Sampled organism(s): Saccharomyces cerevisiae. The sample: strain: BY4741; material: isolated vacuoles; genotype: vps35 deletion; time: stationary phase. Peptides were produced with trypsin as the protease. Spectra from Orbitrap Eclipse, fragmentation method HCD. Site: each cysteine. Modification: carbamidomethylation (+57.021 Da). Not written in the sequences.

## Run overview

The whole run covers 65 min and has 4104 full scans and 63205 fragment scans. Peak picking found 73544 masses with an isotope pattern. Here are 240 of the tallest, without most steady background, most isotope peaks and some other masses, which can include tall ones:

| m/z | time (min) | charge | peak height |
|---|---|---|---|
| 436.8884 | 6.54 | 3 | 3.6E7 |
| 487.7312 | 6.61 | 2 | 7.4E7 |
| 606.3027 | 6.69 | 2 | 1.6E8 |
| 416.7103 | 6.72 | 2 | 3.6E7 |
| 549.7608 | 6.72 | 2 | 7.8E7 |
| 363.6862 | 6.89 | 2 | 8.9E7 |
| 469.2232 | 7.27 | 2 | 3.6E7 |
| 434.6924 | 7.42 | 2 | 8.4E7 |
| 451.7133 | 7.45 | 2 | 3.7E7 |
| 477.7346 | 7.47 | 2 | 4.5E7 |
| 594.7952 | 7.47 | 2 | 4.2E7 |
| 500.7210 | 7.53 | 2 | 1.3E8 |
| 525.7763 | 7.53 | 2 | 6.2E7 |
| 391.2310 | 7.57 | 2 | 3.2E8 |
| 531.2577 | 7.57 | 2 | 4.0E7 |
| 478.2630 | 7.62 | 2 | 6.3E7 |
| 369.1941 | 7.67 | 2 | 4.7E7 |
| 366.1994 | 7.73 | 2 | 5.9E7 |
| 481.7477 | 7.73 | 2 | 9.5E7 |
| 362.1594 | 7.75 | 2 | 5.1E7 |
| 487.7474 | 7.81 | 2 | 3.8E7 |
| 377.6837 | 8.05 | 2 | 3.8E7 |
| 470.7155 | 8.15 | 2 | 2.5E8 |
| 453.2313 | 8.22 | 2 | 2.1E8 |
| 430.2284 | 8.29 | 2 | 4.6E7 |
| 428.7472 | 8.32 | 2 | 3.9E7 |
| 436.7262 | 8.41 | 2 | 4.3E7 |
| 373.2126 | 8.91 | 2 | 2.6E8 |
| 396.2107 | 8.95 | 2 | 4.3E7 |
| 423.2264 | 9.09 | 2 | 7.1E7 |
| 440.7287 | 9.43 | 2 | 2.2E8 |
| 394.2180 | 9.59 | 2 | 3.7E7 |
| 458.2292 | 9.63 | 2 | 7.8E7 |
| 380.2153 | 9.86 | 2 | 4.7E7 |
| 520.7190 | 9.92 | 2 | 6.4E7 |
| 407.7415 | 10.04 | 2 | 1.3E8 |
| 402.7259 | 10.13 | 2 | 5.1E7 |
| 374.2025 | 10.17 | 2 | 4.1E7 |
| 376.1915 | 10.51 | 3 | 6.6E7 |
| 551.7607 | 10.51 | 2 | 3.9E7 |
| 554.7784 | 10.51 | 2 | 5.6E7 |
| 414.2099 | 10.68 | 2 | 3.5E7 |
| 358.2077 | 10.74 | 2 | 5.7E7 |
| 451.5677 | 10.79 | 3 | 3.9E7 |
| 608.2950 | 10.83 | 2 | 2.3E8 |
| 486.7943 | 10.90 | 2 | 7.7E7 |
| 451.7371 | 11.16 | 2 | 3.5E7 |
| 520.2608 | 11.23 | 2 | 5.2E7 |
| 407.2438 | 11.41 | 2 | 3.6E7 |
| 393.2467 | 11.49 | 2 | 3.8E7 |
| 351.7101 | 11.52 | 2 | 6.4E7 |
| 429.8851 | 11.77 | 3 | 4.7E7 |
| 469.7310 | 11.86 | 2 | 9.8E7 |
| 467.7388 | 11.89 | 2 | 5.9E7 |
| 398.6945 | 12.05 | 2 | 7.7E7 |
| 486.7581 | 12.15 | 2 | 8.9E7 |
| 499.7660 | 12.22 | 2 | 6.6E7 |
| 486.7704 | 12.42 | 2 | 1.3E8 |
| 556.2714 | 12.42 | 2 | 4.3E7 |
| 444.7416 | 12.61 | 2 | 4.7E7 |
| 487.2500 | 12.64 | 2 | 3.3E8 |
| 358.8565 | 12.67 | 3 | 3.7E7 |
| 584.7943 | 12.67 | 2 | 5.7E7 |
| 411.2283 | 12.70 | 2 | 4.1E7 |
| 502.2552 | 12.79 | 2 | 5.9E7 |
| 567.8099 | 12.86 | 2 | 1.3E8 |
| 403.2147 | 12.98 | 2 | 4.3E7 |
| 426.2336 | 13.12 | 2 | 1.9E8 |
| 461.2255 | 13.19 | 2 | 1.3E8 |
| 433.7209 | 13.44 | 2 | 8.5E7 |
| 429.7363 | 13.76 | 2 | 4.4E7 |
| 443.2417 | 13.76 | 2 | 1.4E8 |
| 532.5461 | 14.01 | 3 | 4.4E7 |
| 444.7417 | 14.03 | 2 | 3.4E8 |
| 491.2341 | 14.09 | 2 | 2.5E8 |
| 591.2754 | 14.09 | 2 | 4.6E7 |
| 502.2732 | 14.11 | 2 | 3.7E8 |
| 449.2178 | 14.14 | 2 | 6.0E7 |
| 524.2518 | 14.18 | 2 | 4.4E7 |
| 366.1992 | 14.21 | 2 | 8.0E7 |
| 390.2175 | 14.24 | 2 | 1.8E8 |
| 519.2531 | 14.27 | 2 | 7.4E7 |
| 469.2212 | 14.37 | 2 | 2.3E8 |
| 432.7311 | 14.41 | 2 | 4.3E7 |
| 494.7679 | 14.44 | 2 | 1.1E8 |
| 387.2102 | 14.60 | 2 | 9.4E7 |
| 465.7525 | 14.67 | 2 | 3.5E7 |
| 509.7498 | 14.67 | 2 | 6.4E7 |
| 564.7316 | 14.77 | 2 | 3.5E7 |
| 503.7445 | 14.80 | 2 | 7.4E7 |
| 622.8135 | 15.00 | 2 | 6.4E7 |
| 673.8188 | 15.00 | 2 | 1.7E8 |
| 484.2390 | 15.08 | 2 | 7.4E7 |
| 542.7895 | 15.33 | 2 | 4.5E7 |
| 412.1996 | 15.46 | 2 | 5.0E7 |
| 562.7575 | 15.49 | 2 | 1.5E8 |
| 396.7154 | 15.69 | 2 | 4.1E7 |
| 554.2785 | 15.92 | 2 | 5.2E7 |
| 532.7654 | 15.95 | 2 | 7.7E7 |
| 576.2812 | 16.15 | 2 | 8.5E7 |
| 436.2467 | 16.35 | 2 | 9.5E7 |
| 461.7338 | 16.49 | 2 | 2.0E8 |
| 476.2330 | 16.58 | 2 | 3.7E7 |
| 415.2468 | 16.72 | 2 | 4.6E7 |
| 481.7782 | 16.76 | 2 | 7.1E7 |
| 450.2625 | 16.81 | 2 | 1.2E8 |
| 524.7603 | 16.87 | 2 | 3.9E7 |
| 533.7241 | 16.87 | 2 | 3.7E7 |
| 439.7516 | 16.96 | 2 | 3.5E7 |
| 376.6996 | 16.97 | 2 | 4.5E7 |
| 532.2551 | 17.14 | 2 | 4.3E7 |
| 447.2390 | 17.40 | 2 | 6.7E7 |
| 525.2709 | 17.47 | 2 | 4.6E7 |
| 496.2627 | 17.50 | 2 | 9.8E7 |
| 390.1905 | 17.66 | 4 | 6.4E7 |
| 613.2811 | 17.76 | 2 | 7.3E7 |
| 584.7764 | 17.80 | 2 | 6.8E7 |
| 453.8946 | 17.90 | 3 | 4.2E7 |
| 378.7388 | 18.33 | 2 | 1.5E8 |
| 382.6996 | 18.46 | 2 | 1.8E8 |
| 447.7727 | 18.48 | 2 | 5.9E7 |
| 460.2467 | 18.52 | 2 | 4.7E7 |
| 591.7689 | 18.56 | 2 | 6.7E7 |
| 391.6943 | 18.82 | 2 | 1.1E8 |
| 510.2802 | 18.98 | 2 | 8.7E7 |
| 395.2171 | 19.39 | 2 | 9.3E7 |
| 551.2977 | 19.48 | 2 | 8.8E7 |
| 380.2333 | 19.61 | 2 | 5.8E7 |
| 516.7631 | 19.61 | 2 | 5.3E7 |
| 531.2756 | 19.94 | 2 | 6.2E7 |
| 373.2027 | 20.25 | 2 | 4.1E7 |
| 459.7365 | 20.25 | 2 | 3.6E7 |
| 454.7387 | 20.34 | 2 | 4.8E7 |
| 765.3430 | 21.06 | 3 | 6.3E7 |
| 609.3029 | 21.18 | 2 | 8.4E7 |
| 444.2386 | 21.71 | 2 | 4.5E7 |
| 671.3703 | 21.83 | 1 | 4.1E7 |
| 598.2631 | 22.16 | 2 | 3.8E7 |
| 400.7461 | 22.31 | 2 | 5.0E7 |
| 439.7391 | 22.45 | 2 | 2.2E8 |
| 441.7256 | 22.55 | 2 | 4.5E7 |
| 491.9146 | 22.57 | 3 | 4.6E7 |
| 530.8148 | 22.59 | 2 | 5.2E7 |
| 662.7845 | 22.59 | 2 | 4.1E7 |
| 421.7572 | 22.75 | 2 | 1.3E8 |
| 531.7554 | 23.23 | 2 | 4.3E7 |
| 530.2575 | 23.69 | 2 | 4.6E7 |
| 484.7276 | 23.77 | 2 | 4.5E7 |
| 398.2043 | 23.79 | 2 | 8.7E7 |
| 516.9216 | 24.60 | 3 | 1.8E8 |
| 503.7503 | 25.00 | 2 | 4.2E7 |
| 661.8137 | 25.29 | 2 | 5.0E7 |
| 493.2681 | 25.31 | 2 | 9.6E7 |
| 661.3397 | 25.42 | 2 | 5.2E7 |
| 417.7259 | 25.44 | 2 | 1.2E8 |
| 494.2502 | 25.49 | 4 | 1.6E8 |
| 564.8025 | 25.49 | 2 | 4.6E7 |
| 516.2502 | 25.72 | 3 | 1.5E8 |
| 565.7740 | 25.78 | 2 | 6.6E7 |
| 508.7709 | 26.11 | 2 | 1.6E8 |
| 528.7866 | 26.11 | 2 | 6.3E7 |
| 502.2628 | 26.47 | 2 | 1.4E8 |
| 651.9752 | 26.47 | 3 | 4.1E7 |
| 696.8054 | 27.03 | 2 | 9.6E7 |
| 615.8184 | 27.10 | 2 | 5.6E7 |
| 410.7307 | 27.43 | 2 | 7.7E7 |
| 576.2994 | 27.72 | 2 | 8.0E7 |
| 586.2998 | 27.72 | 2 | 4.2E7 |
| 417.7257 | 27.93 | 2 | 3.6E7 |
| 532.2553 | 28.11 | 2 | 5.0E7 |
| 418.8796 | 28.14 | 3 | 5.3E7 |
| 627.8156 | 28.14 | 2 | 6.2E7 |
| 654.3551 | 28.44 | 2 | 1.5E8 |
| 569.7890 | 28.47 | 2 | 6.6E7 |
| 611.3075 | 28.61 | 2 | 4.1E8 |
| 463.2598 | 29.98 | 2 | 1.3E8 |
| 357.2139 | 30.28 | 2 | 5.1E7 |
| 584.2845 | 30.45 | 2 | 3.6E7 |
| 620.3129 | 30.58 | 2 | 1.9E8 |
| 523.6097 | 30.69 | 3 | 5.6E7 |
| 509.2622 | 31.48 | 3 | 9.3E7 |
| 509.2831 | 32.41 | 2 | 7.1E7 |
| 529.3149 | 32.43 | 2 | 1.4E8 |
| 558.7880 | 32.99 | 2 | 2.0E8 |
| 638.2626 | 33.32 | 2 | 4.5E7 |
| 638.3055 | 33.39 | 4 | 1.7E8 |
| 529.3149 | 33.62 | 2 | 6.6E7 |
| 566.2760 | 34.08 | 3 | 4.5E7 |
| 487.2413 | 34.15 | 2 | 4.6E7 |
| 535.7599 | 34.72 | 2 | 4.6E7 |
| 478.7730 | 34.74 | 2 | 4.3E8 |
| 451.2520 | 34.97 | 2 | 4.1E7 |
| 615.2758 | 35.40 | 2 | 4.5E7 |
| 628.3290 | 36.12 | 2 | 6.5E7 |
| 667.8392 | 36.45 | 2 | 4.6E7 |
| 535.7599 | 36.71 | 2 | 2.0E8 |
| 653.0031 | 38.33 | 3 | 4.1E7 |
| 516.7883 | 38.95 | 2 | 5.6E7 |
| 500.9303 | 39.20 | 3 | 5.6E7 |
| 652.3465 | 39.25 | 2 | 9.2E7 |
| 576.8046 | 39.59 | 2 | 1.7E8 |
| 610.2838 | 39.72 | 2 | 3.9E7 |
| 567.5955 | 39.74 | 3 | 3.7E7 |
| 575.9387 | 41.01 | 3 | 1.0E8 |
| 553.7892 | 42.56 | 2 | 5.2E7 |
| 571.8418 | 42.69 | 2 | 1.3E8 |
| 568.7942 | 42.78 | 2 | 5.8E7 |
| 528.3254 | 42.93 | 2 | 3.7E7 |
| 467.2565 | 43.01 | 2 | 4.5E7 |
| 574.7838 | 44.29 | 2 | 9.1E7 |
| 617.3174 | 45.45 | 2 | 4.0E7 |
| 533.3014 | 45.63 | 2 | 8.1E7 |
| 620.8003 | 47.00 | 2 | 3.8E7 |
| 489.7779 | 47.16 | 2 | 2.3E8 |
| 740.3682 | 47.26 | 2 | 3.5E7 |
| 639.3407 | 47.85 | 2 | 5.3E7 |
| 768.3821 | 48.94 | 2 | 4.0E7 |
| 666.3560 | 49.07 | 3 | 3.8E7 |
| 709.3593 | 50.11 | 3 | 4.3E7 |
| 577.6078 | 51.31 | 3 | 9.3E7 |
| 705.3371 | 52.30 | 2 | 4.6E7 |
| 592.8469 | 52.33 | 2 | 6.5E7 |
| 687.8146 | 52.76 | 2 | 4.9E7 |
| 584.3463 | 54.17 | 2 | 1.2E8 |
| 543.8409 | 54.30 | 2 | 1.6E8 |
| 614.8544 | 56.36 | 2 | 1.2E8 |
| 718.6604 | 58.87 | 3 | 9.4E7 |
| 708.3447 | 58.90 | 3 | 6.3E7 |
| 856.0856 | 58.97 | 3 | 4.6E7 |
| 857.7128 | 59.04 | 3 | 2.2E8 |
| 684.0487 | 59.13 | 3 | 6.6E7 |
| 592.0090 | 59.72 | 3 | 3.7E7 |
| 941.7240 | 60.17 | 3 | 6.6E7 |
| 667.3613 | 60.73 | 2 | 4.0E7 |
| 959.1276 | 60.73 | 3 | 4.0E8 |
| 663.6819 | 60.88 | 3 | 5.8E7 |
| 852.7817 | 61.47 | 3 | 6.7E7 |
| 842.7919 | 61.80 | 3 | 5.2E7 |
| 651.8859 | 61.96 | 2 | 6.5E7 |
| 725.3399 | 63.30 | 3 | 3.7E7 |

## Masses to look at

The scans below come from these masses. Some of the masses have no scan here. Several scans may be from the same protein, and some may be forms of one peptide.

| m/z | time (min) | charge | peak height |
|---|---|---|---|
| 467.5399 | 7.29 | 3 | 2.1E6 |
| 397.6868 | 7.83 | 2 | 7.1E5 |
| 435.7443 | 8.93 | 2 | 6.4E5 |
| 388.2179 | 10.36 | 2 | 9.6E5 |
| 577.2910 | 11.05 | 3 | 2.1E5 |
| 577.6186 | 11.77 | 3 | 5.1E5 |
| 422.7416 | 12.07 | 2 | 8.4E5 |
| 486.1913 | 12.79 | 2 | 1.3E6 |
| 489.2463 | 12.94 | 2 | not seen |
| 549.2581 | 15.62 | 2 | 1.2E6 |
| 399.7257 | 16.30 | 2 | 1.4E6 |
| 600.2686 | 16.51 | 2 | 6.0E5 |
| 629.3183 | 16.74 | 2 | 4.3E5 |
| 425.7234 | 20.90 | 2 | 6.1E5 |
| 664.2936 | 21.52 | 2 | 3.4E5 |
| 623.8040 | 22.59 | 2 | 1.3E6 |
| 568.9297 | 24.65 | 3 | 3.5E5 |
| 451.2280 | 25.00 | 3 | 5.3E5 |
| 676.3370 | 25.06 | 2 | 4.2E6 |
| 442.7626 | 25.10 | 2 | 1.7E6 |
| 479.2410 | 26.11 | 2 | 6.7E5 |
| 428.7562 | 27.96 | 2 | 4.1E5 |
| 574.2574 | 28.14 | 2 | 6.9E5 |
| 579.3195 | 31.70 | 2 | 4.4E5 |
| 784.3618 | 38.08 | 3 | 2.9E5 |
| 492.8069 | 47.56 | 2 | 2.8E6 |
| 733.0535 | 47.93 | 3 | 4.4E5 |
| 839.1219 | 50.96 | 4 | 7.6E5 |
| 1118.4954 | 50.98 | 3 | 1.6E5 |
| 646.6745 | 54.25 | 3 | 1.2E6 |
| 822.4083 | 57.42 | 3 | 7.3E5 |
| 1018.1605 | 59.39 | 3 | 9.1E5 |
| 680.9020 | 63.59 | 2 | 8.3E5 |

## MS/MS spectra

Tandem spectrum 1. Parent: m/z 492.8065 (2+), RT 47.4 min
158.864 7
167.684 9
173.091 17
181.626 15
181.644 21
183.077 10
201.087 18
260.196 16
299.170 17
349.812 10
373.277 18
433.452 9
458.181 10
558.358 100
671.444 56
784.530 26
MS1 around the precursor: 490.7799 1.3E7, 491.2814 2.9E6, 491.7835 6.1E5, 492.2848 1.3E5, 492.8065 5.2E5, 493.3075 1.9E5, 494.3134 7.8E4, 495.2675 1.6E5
Potential peptides:
- EALLGQLLK, secure
Source protein: Actin-like protein ARP9 (ARP9, Q05123)
Fragment ions:
558.36  y5
671.44  y6
784.53  y7
373.28  y3
201.09  b2
173.09  a2
299.17  int LGQ
260.20  y2
183.08  b2-H2O

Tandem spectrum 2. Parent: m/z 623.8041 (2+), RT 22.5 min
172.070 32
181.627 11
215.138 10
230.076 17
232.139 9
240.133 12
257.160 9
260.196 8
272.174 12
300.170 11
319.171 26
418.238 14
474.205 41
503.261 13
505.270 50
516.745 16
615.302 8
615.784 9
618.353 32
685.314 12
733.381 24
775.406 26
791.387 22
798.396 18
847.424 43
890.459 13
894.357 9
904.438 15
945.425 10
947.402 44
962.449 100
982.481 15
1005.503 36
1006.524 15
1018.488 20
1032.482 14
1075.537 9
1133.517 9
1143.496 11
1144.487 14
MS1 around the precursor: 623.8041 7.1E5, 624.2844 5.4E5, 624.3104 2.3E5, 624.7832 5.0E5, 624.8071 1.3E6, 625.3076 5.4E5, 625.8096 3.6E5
Potential peptides:
- NDLSQENSLAR, uncertain
Source protein: Anaphase spindle elongation protein (ASE1, P50275), if the peptide is right
Fragment ions:
230.08  b2
904.44  y8
615.30  precursor-NH3²⁺

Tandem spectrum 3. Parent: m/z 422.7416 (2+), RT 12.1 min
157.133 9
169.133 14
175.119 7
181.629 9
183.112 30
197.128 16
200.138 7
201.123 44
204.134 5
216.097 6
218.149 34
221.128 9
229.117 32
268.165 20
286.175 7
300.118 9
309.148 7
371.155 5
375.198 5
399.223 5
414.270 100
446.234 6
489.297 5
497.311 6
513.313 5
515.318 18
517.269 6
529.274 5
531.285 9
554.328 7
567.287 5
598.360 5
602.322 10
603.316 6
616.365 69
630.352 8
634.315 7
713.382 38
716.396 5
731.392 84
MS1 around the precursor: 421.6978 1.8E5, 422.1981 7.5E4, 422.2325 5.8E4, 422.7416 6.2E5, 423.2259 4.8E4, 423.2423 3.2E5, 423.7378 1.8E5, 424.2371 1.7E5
Potential peptides:
- LDTTPVAK, secure
Source protein: Ubiquitin carboxyl-terminal hydrolase 1 (UBP1, P25037)
Fragment ions:
414.27  y4
731.39  y7
616.37  y6
201.12  a2
713.38  y7-H2O
218.15  y2
229.12  b2
268.17  int PVA
515.32  y5
197.13  int PV
169.13  int PV-CO
200.14  y2-H2O
497.31  y5-H2O
399.22  int TTPV
598.36  y6-H2O

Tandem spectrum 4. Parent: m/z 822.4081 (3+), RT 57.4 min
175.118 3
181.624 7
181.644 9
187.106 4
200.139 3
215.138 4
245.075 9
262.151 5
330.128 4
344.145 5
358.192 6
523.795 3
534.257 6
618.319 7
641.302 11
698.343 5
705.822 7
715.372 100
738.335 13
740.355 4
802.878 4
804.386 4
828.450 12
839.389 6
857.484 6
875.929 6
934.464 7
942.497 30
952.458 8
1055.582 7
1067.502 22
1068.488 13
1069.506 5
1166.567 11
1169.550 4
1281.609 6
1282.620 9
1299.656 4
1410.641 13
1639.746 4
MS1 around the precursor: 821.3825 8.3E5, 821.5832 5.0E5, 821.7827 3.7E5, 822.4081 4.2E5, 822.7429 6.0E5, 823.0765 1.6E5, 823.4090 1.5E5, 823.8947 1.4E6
Potential peptides:
- SALDHDVTLDVDELNIPNEISR, secure
Source protein: RNA polymerase I-specific transcription initiation factor RRN9 (RRN9, P53437)
Fragment ions:
715.37  y6
942.50  y8
1067.50  b10
1410.64  b13
738.34  b7
828.45  y7
1166.57  b11
641.30  b12²⁺
245.08  int DE
1282.62  y11-NH3
952.46  b9
1055.58  y9
618.32  y5
934.46  b9-H2O
705.82  b13²⁺
534.26  b10²⁺
839.39  b8
875.93  b16²⁺
1281.61  b12
358.19  y6²⁺
344.15  int VDE
262.15  y2
698.34  y6-NH3
1299.66  y11
215.14  int TL
330.13  int DVD
175.12  y1

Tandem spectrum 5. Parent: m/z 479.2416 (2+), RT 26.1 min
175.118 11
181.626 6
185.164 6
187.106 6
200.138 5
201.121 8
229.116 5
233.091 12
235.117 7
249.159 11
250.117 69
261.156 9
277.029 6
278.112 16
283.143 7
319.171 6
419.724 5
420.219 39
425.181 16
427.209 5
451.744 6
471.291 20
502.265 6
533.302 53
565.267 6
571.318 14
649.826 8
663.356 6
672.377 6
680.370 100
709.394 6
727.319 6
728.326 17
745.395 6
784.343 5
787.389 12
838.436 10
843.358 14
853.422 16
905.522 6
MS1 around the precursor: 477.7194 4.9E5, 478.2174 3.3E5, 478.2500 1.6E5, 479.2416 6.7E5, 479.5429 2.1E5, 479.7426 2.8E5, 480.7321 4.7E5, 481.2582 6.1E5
Potential peptides:
- NYFLTSGR, secure
Source protein: DUB-associated factor 1 (DUF1, Q99247)
Fragment ions:
680.37  y6
250.12  a2
533.30  y5
420.22  y4
425.18  b3
278.11  b2
175.12  y1
261.16  int FL
319.17  y3

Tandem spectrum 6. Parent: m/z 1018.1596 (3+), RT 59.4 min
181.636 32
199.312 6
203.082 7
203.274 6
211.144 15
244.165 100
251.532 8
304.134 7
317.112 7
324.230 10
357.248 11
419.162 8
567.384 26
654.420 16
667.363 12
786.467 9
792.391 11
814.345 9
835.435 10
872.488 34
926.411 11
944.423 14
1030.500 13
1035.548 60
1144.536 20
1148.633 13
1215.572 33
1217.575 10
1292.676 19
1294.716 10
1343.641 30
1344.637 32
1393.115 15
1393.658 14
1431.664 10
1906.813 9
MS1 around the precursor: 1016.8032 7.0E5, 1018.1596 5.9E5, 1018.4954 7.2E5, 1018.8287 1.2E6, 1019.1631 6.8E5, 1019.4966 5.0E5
Potential peptides:
- MATLLHTFDNAQSNDTGSIYSMSPIIPK, secure
Source protein: DUB-associated factor 1 (DUF1, Q99247)
Fragment ions:
244.17  y2
1035.55  y9
872.49  y8
1215.57  b11
1344.64  b12 iso1
1343.64  b12
567.38  y5
1144.54  b10
1292.68  y12
654.42  y6
211.14  int PI
944.42  b18-NH3²⁺
1030.50  b9
1148.63  y10
667.36  b6
357.25  y3
304.13  b3
203.08  b2

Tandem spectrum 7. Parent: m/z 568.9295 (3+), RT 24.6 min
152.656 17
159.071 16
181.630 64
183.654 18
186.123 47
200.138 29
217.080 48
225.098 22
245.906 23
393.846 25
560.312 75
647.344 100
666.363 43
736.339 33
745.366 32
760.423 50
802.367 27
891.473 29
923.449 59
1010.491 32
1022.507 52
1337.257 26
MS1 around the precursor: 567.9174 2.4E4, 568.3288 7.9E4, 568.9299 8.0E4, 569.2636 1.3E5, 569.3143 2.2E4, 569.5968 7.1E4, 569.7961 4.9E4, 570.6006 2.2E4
Potential peptides:
- TDQNSHMMLSGNLTR, secure
Source protein: F-actin-capping protein subunit beta (CAP2, P13517)
Fragment ions:
647.34  y6
560.31  y5
1022.51  y9
760.42  y7
217.08  b2
186.12  y3-H2O²⁺
736.34  y13-NH3²⁺
891.47  y8
802.37  y14²⁺
225.10  int SH

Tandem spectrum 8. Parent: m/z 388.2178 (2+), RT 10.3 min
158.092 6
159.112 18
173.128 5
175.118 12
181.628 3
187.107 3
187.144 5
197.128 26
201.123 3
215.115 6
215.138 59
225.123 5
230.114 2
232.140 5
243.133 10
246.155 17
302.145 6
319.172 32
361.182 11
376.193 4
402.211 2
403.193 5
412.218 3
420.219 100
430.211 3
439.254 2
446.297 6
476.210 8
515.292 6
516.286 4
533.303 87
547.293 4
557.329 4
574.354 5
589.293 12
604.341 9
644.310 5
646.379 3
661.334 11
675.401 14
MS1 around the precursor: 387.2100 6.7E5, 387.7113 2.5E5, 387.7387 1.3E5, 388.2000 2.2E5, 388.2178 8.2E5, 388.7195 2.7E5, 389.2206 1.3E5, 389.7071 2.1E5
Potential peptides:
- EIITSGR, secure
Source protein: Actin-like protein ARP9 (ARP9, Q05123)
Fragment ions:
420.22  y4
533.30  y5
215.14  a2
319.17  y3
175.12  y1
243.13  b2
158.09  y1-NH3
515.29  y5-H2O
302.15  y3-NH3
215.12  y2-NH3
232.14  y2
403.19  y4-NH3
225.12  b2-H2O
402.21  y4-H2O
439.25  b4-H2O

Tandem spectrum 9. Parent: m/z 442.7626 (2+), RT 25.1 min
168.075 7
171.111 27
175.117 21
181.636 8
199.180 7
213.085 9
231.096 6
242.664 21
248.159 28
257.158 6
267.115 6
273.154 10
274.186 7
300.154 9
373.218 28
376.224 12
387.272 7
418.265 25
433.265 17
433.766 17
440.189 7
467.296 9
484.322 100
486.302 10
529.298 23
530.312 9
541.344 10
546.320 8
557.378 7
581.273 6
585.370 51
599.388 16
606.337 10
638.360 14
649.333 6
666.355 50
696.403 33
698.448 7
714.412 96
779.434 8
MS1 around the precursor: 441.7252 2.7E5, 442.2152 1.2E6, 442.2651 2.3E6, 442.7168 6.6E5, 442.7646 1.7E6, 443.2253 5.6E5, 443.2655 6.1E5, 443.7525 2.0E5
Potential peptides:
- GLETPIVR, secure
Source protein: Vacuole localized DSC protein 1 (VLD1, P40570)
Fragment ions:
484.32  y4
714.41  y6
585.37  y5
696.40  y6-H2O
171.11  b2
242.66  y4²⁺
175.12  y1
213.09  int ET-H2O
300.15  b3
467.30  y4-NH3
387.27  y3
274.19  y2
231.10  int ET
257.16  y2-NH3

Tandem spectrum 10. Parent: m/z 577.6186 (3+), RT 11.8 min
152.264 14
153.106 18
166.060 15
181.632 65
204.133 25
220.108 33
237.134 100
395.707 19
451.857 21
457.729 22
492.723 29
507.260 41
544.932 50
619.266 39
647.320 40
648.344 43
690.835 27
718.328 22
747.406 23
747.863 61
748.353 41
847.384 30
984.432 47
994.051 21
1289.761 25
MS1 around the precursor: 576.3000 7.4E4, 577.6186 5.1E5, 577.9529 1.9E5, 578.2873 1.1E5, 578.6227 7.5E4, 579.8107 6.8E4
Potential peptides:
- VHNSPLVHEVN(deam)GNEGK, favoured
- VHNSPLVHEVNGN(deam)EGK, outside chance
The fragments leave the site open.
Source protein: DUB-associated factor 1 (DUF1, Q99247)
Fragment ions for the leading candidate:
237.13  b2
747.86  y14²⁺
984.43  y9
648.34  b6
507.26  b9²⁺
647.32  y12²⁺
619.27  y6
847.38  y8
492.72  y9²⁺
690.84  y13²⁺
204.13  y2
747.41  b7
718.33  y7

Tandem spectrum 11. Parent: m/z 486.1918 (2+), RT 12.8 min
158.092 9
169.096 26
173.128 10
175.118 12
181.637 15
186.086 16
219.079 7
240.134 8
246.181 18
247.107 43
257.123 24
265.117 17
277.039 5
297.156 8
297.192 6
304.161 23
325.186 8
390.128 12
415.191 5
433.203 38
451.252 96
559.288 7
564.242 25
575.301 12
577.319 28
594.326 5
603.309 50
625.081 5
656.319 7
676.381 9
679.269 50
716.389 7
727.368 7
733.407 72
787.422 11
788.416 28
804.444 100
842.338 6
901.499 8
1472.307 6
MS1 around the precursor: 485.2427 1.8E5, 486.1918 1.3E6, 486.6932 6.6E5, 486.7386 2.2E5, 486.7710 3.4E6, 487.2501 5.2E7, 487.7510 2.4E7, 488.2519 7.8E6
Potential peptides:
- EYDMEER, secure
Source protein: Reduced viability upon starvation protein 161 (RVS161, P25343)
Fragment ions:
679.27  y5
433.20  y3
564.24  y4
304.16  y2
265.12  a2
175.12  y1
390.13  b3-H2O
158.09  y1-NH3
842.34  y6
415.19  y3-H2O

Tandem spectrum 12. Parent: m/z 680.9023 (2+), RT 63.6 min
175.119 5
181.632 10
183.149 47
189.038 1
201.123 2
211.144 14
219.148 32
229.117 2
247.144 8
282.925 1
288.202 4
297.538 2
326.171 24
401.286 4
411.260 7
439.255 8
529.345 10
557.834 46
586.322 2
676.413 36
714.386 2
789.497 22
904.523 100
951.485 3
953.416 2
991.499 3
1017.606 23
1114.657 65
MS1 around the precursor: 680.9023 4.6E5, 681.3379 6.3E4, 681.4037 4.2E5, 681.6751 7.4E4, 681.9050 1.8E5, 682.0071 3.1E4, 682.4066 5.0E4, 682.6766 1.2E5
Potential peptides:
- FVPIDIFQIIR, secure
Source protein: Regulatory protein SIR3 (SIR3, P06701)
Fragment ions:
904.52  y7
1114.66  y9
183.15  int PI-CO
557.83  y9²⁺
676.41  y5
219.15  a2
326.17  int PID
1017.61  y8
789.50  y6
211.14  int PI
529.35  y4
439.26  int PIDI
247.14  b2
175.12  y1
288.20  y2
401.29  y3
201.12  int ID-CO
586.32  int PIDIF
229.12  int ID

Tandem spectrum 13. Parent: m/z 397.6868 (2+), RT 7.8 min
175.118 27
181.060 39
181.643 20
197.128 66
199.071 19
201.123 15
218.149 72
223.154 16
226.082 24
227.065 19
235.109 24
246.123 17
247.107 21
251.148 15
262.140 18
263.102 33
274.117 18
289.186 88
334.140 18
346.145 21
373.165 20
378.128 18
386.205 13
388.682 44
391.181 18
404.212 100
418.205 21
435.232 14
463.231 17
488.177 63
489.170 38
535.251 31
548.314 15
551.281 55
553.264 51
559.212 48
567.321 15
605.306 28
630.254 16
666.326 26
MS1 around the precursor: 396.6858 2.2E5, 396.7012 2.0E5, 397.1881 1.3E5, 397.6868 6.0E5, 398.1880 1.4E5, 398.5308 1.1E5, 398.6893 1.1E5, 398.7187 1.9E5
Potential peptides:
- QDFDAAK, probable
Source protein: Reduced viability upon starvation protein 161 (RVS161, P25343)
Fragment ions:
404.21  y4
289.19  y3
218.15  y2
488.18  b4-H2O
551.28  y5
559.21  b5-H2O
388.68  precursor-H2O²⁺
489.17  b4-NH3
263.10  int DF
235.11  int DF-CO
226.08  b2-H2O
227.07  b2-NH3
378.13  int DFD
334.14  int FDA
630.25  b6-H2O
201.12  y2-NH3
386.21  y4-H2O

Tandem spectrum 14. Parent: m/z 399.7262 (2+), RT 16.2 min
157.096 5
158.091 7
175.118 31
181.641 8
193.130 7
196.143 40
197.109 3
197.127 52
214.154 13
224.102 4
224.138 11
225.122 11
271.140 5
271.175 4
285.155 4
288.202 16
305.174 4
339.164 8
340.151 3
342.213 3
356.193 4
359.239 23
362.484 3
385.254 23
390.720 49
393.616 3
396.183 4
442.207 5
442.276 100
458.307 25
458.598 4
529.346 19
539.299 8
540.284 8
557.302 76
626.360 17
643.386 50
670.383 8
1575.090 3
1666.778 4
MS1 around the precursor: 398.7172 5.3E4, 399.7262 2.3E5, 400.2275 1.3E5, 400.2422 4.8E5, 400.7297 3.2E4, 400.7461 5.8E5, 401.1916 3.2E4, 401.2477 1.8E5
Potential peptides:
- QLDGPLR, secure
Source protein: Reduced viability upon starvation protein 161 (RVS161, P25343)
Fragment ions:
442.28  y4
557.30  y5
390.72  precursor-H2O²⁺
175.12  y1
385.25  y3
288.20  y2
214.15  a2
224.14  b2-H2O
225.12  b2-NH3
339.16  b3-H2O
670.38  y6
158.09  y1-NH3
396.18  b4-H2O
271.18  y2-NH3
340.15  b3-NH3

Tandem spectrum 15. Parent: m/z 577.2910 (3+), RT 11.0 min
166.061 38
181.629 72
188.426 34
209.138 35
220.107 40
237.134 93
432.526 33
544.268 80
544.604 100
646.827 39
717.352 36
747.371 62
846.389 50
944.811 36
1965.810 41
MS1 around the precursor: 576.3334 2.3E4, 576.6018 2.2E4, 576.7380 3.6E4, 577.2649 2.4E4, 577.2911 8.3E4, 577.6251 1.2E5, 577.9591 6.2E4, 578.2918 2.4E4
Potential peptides:
- VHNSPLVHEVNGNEGK, probable
Source protein: DUB-associated factor 1 (DUF1, Q99247)
Fragment ions:
544.60  y15³⁺ iso1
237.13  b2
544.27  y15³⁺
747.37  y14²⁺
846.39  y8
646.83  y12²⁺
717.35  y7
209.14  a2

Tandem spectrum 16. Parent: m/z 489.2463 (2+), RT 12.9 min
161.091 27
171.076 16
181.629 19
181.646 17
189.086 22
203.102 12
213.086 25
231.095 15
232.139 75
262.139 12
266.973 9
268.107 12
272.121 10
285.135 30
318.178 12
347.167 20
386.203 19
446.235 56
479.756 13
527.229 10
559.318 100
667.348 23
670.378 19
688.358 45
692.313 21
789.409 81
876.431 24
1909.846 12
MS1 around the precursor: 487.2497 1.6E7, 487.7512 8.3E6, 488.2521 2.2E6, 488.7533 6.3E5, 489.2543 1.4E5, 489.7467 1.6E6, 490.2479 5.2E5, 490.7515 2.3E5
Potential peptides:
- TSTELVDGR, secure
Source protein: Regulatory protein SIR3 (SIR3, P06701)
Fragment ions:
559.32  y5
789.41  y7
232.14  y2
446.24  y4
688.36  y6
161.09  a2
213.09  int TE-H2O
876.43  y8
189.09  b2
347.17  y3
386.20  y7-H2O²⁺
171.08  b2-H2O
231.10  int TE
262.14  a3
203.10  int TE-CO
272.12  b3-H2O

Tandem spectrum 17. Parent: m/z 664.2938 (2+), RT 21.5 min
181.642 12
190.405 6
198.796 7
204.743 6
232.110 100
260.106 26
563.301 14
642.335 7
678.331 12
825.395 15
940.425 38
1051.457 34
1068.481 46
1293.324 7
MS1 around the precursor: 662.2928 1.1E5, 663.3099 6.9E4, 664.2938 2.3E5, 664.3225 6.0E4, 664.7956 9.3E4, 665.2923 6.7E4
Potential peptides:
- CVQDFDSETVK, secure
Source protein: Reduced viability upon starvation protein 161 (RVS161, P25343)
Fragment ions:
232.11  a2
1068.48  y9
940.43  y8
1051.46  y9-NH3
260.11  b2
825.40  y7
563.30  y5
678.33  y6

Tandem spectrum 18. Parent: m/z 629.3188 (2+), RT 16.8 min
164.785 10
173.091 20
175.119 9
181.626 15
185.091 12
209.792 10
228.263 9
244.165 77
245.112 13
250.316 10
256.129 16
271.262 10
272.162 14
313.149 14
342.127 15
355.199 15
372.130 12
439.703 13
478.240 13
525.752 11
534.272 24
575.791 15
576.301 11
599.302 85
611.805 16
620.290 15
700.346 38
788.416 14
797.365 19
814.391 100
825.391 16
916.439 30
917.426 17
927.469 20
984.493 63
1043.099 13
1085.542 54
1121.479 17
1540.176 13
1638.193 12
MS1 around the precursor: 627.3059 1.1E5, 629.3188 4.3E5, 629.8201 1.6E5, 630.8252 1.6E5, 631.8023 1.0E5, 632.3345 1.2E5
Potential peptides:
- ATTGLNTPEEPK, secure
Source protein: DUB-associated factor 1 (DUF1, Q99247)
Fragment ions:
814.39  y7
599.30  y5
244.17  y2
984.49  y9
1085.54  y10
700.35  y6
534.27  y10-H2O²⁺
927.47  y8
173.09  b2
797.37  y7-NH3
256.13  b3-H2O
355.20  y3-H2O
313.15  b4-H2O
272.16  int TGL

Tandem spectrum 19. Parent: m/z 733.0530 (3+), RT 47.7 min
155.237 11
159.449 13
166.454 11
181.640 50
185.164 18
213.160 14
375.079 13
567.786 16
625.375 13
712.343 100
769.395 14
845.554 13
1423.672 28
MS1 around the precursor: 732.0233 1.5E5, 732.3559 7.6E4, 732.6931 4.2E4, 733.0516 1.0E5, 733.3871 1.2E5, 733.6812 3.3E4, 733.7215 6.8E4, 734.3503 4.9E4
Potential peptides:
- VLFSTLLPPSHVDNETVSGGK, uncertain
Source protein: DUB-associated factor 1 (DUF1, Q99247), if the peptide is right
Fragment ions:
712.34  y14²⁺
1423.67  y14
185.16  a2
213.16  b2

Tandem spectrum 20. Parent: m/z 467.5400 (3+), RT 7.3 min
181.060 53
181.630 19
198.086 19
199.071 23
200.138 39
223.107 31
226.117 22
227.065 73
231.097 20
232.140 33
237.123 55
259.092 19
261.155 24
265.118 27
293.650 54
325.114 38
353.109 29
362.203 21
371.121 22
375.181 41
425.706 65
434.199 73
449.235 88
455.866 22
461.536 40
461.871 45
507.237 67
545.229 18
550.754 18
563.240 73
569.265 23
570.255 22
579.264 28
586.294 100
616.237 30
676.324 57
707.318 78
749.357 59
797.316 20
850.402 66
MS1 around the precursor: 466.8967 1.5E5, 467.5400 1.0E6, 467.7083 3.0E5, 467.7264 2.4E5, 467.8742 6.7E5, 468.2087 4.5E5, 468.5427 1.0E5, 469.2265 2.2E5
Potential peptides:
- QDGSYTYHSTNK, secure
Source protein: Actin-like protein ARP9 (ARP9, Q05123)
Fragment ions:
586.29  y5
449.24  y4
227.07  b2-NH3
507.24  y8²⁺
850.40  y7
425.71  y7²⁺
749.36  y6
237.12  int YT-CO
293.65  y5²⁺
461.87  precursor-H2O³⁺ iso1
375.18  y6²⁺
461.54  precursor-H2O³⁺
579.26  y10²⁺
265.12  int YT
261.16  y2
569.27  y5-NH3
570.26  y10-H2O²⁺
371.12  b4-NH3
362.20  y3
797.32  b7-H2O
550.75  y9²⁺

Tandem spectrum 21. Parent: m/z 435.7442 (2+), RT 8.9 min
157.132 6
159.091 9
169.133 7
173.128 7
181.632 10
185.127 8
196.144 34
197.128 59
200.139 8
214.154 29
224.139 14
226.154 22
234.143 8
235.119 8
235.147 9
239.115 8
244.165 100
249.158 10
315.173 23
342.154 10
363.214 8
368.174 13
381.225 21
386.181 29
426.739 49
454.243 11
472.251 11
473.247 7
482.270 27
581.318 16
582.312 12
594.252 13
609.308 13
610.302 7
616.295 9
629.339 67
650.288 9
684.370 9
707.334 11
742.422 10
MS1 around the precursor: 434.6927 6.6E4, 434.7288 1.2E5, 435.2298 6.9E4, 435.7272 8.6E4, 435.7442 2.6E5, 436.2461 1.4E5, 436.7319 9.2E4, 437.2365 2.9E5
Potential peptides:
- QIFTHPK, secure
Source protein: Actin-like protein ARP9 (ARP9, Q05123)
Fragment ions:
244.17  y2
629.34  y5
426.74  precursor-H2O²⁺
214.15  a2
386.18  int FTH
482.27  y4
315.17  y5²⁺
226.15  y2-H2O
381.23  y3
224.14  b2-H2O
609.31  b5-H2O
472.25  b4-H2O
742.42  y6
239.12  int TH
235.12  int HP
363.21  y3-H2O
610.30  b5-NH3

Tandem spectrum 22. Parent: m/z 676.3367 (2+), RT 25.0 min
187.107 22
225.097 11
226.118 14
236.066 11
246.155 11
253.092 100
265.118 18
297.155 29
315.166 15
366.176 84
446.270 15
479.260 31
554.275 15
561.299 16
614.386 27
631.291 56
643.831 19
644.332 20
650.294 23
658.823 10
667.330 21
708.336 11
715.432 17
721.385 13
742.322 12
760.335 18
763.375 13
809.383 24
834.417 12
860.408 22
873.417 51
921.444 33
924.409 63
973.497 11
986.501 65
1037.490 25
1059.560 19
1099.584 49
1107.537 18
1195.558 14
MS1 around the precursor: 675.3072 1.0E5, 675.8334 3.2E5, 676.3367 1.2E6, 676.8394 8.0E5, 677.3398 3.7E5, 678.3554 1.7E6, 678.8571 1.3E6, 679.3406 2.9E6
Potential peptides:
- DHLIIEPEEEK, secure
Source protein: Actin-like protein ARP9 (ARP9, Q05123)
Fragment ions:
253.09  b2
366.18  b3
986.50  y8
631.29  y5
873.42  y7
1099.58  y9
479.26  b4
667.33  precursor-H2O²⁺
760.34  y6
721.39  b6
742.32  y6-H2O
225.10  a2

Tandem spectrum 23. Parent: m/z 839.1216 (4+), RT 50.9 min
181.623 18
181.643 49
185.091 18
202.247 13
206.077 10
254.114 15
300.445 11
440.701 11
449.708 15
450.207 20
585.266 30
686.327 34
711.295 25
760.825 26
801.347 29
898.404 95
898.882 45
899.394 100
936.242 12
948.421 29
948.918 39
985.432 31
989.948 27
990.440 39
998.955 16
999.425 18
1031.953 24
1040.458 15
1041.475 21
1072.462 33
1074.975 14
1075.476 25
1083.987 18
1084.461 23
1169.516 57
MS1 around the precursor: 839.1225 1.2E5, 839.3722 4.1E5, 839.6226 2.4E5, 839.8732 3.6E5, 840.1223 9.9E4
Potential peptides:
- NQSDHSNWDSIHVFEVTTSPSSPDSFNYR, probable
Source protein: F-actin-capping protein subunit beta (CAP2, P13517)
Fragment ions:
898.40  y7
1169.52  y10
898.88  b15²⁺
990.44  b17-NH3²⁺
948.92  b16²⁺ iso1
686.33  y5
1072.46  y9
985.43  y8
585.27  y10²⁺
948.42  b16²⁺
801.35  y6
989.95  b17-H2O²⁺
760.83  b13²⁺
711.30  b12²⁺
1084.46  b19-NH3²⁺
185.09  int SP
1083.99  b19-H2O²⁺
998.96  b17²⁺
449.71  y7²⁺
1040.46  b18-H2O²⁺
440.70  y7-H2O²⁺

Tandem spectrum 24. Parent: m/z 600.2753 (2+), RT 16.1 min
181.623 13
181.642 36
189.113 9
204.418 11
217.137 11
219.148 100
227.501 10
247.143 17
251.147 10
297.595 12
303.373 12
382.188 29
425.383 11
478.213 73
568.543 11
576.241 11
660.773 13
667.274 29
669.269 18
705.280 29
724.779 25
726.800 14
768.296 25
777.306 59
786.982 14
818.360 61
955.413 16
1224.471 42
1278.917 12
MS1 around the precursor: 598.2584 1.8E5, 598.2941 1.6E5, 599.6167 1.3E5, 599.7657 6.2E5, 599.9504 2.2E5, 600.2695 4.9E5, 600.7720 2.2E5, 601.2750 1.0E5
Potential peptides:
- MLHLEDDNGR, probable
Source protein: Vacuole localized DSC protein 1 (VLD1, P40570)
Fragment ions:
478.21  y8²⁺
818.36  y7
382.19  b3
705.28  y6
955.41  y8
576.24  y5
217.14  a2

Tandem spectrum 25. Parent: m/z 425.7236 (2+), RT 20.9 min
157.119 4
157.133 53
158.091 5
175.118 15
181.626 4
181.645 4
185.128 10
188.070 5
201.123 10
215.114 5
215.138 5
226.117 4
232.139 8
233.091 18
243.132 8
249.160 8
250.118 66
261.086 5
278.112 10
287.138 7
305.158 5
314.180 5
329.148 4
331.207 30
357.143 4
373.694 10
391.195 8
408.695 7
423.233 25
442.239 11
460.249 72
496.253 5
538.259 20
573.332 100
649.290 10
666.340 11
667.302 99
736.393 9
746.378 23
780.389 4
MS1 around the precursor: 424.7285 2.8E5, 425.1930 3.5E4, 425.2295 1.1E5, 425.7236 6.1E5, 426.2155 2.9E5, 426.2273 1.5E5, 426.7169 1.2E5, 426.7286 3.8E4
Potential peptides:
- NYLEVGR, secure
Source protein: Vacuole localized DSC protein 1 (VLD1, P40570)
Fragment ions:
573.33  y5
460.25  y4
250.12  a2
331.21  y3
175.12  y1
442.24  y4-H2O
278.11  b2
736.39  y6
391.20  b3
232.14  y2
243.13  int LE
158.09  y1-NH3
215.11  y2-NH3
314.18  y3-NH3
215.14  int LE-CO
261.09  b2-NH3
Likely co-fragmented peptide: AIEDTFR (2+, m/z 426.22): b2 185.13, y3 423.23, y4 538.26, y5 667.30, y6 780.39

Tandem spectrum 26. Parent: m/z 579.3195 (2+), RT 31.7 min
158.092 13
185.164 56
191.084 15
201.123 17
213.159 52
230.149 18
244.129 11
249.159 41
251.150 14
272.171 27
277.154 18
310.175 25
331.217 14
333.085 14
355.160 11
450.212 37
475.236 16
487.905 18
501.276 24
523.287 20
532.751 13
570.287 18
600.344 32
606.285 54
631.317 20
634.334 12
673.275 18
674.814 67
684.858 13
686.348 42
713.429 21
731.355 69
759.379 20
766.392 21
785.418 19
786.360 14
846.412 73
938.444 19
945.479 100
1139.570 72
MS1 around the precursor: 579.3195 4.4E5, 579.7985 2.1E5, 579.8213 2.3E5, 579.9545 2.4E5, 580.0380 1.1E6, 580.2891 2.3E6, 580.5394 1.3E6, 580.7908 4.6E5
Potential peptides:
- LVVSQEMVPR, secure
Source protein: Regulatory protein SIR3 (SIR3, P06701)
Fragment ions:
945.48  y8
846.41  y7
185.16  a2
213.16  b2
272.17  y2
631.32  y5
759.38  y6
158.09  y1-NH3

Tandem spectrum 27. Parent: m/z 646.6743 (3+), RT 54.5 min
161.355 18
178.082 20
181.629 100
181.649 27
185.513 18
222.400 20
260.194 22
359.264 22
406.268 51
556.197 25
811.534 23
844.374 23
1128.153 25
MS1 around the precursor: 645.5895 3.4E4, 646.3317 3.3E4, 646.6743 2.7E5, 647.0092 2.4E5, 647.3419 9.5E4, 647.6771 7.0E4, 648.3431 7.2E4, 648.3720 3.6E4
Potential peptides:
- LNTWHMDATGPELIVLK, uncertain
Source protein: Vacuole localized DSC protein 1 (VLD1, P40570), if the peptide is right
Fragment ions:
406.27  y7²⁺
811.53  y7
359.26  y3
260.19  y2

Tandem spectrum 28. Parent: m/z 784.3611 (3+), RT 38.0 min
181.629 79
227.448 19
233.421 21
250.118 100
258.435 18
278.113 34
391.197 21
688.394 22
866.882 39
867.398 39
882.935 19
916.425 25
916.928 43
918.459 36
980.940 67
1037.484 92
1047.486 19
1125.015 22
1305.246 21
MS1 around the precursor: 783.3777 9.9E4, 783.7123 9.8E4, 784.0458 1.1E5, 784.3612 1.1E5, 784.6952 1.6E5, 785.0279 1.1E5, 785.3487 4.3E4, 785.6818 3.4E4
Potential peptides:
- NYLEVGRDNDQEDDESLAIR, probable
Source protein: Vacuole localized DSC protein 1 (VLD1, P40570)
Fragment ions:
250.12  a2
1037.48  y18²⁺
980.94  y17²⁺
916.93  y16²⁺ iso1
866.88  y15²⁺
918.46  y8
278.11  b2
916.43  y16²⁺
688.39  y6
391.20  b3
1047.49  y9

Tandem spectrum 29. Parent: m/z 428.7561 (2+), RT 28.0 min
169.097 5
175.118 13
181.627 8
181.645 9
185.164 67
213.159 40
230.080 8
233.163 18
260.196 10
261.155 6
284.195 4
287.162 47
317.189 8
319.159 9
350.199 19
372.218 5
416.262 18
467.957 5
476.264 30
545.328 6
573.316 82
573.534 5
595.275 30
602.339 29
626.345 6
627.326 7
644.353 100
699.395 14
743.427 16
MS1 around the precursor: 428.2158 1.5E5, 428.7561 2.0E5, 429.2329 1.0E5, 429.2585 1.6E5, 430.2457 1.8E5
Potential peptides:
- LVAPGMIR, secure
Source protein: DUB-associated factor 1 (DUF1, Q99247)
Fragment ions:
644.35  y6
573.32  y5
185.16  a2
287.16  y5²⁺
213.16  b2
476.26  y4
743.43  y7
175.12  y1
627.33  y6-NH3
169.10  int AP
372.22  y7²⁺
284.20  b3

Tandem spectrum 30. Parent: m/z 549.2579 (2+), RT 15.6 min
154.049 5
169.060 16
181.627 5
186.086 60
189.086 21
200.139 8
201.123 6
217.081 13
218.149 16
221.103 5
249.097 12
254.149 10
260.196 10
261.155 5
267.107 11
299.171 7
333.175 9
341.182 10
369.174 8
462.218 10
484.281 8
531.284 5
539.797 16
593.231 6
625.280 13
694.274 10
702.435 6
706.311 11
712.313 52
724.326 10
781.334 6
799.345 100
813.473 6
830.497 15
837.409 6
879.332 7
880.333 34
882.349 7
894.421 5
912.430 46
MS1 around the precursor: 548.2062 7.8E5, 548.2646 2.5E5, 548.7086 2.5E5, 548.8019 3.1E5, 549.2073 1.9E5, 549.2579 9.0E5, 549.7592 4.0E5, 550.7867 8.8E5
Potential peptides:
- ANLSSYEDAK, secure
Source protein: DUB-associated factor 1 (DUF1, Q99247)
Fragment ions:
799.35  y7
186.09  b2
712.31  y6
912.43  y8
218.15  y2
169.06  b2-NH3
625.28  y5
462.22  y4
333.18  y3
200.14  y2-H2O
369.17  b4-NH3
299.17  b3
201.12  y2-NH3
781.33  y7-H2O
894.42  y8-H2O
Likely co-fragmented peptide: EHQSELIIK (2+, m/z 548.80): y2 260.20, b2 267.11, y6 702.44, b6 724.33, y7 830.50, b7 837.41

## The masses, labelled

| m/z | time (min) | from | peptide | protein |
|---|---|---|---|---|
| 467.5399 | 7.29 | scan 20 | QDGSYTYHSTNK | ARP9 |
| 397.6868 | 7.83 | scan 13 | QDFDAAK | RVS161 |
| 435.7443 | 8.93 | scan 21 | QIFTHPK | ARP9 |
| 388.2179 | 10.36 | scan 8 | EIITSGR | ARP9 |
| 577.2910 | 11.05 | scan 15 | VHNSPLVHEVNGNEGK | DUF1 |
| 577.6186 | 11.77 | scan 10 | VHNSPLVHEVN(deam)GNEGK (site uncertain) | DUF1 |
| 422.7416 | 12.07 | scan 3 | LDTTPVAK | UBP1 |
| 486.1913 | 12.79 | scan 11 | EYDMEER | RVS161 |
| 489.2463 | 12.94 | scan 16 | TSTELVDGR | SIR3 |
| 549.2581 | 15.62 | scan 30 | ANLSSYEDAK | DUF1 |
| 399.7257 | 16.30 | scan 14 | QLDGPLR | RVS161 |
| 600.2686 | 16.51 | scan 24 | MLHLEDDNGR | VLD1 |
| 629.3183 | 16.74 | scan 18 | ATTGLNTPEEPK | DUF1 |
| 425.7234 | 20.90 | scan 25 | NYLEVGR | VLD1 |
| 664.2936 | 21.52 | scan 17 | CVQDFDSETVK | RVS161 |
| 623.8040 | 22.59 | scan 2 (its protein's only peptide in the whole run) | NDLSQENSLAR (only a guess) | ASE1, if the peptide is right (rests on one peptide) |
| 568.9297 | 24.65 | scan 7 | TDQNSHMMLSGNLTR | CAP2 |
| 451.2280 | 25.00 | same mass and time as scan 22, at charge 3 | DHLIIEPEEEK | ARP9 |
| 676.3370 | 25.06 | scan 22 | DHLIIEPEEEK | ARP9 |
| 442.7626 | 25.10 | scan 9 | GLETPIVR | VLD1 |
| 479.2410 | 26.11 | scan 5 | NYFLTSGR | DUF1 |
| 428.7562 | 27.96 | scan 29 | LVAPGMIR | DUF1 |
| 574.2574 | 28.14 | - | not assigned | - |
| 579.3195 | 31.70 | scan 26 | LVVSQEMVPR | SIR3 |
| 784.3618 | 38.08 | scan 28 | NYLEVGRDNDQEDDESLAIR | VLD1 |
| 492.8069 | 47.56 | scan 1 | EALLGQLLK | ARP9 |
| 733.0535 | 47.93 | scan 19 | VLFSTLLPPSHVDNETVSGGK (uncertain) | DUF1, if the peptide is right |
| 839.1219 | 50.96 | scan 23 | NQSDHSNWDSIHVFEVTTSPSSPDSFNYR | CAP2 |
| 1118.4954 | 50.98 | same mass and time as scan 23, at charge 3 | NQSDHSNWDSIHVFEVTTSPSSPDSFNYR | CAP2 |
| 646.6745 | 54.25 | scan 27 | LNTWHMDATGPELIVLK (uncertain) | VLD1, if the peptide is right |
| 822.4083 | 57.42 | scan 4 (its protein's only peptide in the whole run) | SALDHDVTLDVDELNIPNEISR | RRN9 (rests on one peptide) |
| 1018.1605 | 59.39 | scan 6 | MATLLHTFDNAQSNDTGSIYSMSPIIPK | DUF1 |
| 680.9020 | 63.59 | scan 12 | FVPIDIFQIIR | SIR3 |

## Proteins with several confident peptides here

- Scans 1, 8, 20, 21 and 22: 5 peptides of Actin-like protein ARP9 (ARP9, Q05123). These scans cover residues 47-58, 250-256, 347-366 and 438-444 of its 467 residues.
- Scans 5, 6, 10, 15, 18, 29 and 30: 6 peptides of DUB-associated factor 1 (DUF1, Q99247). These scans cover residues 38-45, 199-226, 346-355, 687-698, 1028-1035 and 1101-1116 of its 1116 residues. Scan 19 may belong here too.
- Scans 7 and 23: 2 peptides of F-actin-capping protein subunit beta (CAP2, P13517). These scans cover residues 149-177 and 191-205 of its 287 residues.
- Scans 9, 24, 25 and 28: 4 peptides of Vacuole localized DSC protein 1 (VLD1, P40570). These scans cover residues 1-10 and 63-90 of its 242 residues. Scan 27 may belong here too.
- Scans 11, 13, 14 and 17: 4 peptides of Reduced viability upon starvation protein 161 (RVS161, P25343). These scans cover residues 29-35, 96-113 and 142-148 of its 265 residues.
- Scans 12, 16 and 26: 3 peptides of Regulatory protein SIR3 (SIR3, P06701). These scans cover residues 184-194, 349-357 and 828-837 of its 978 residues.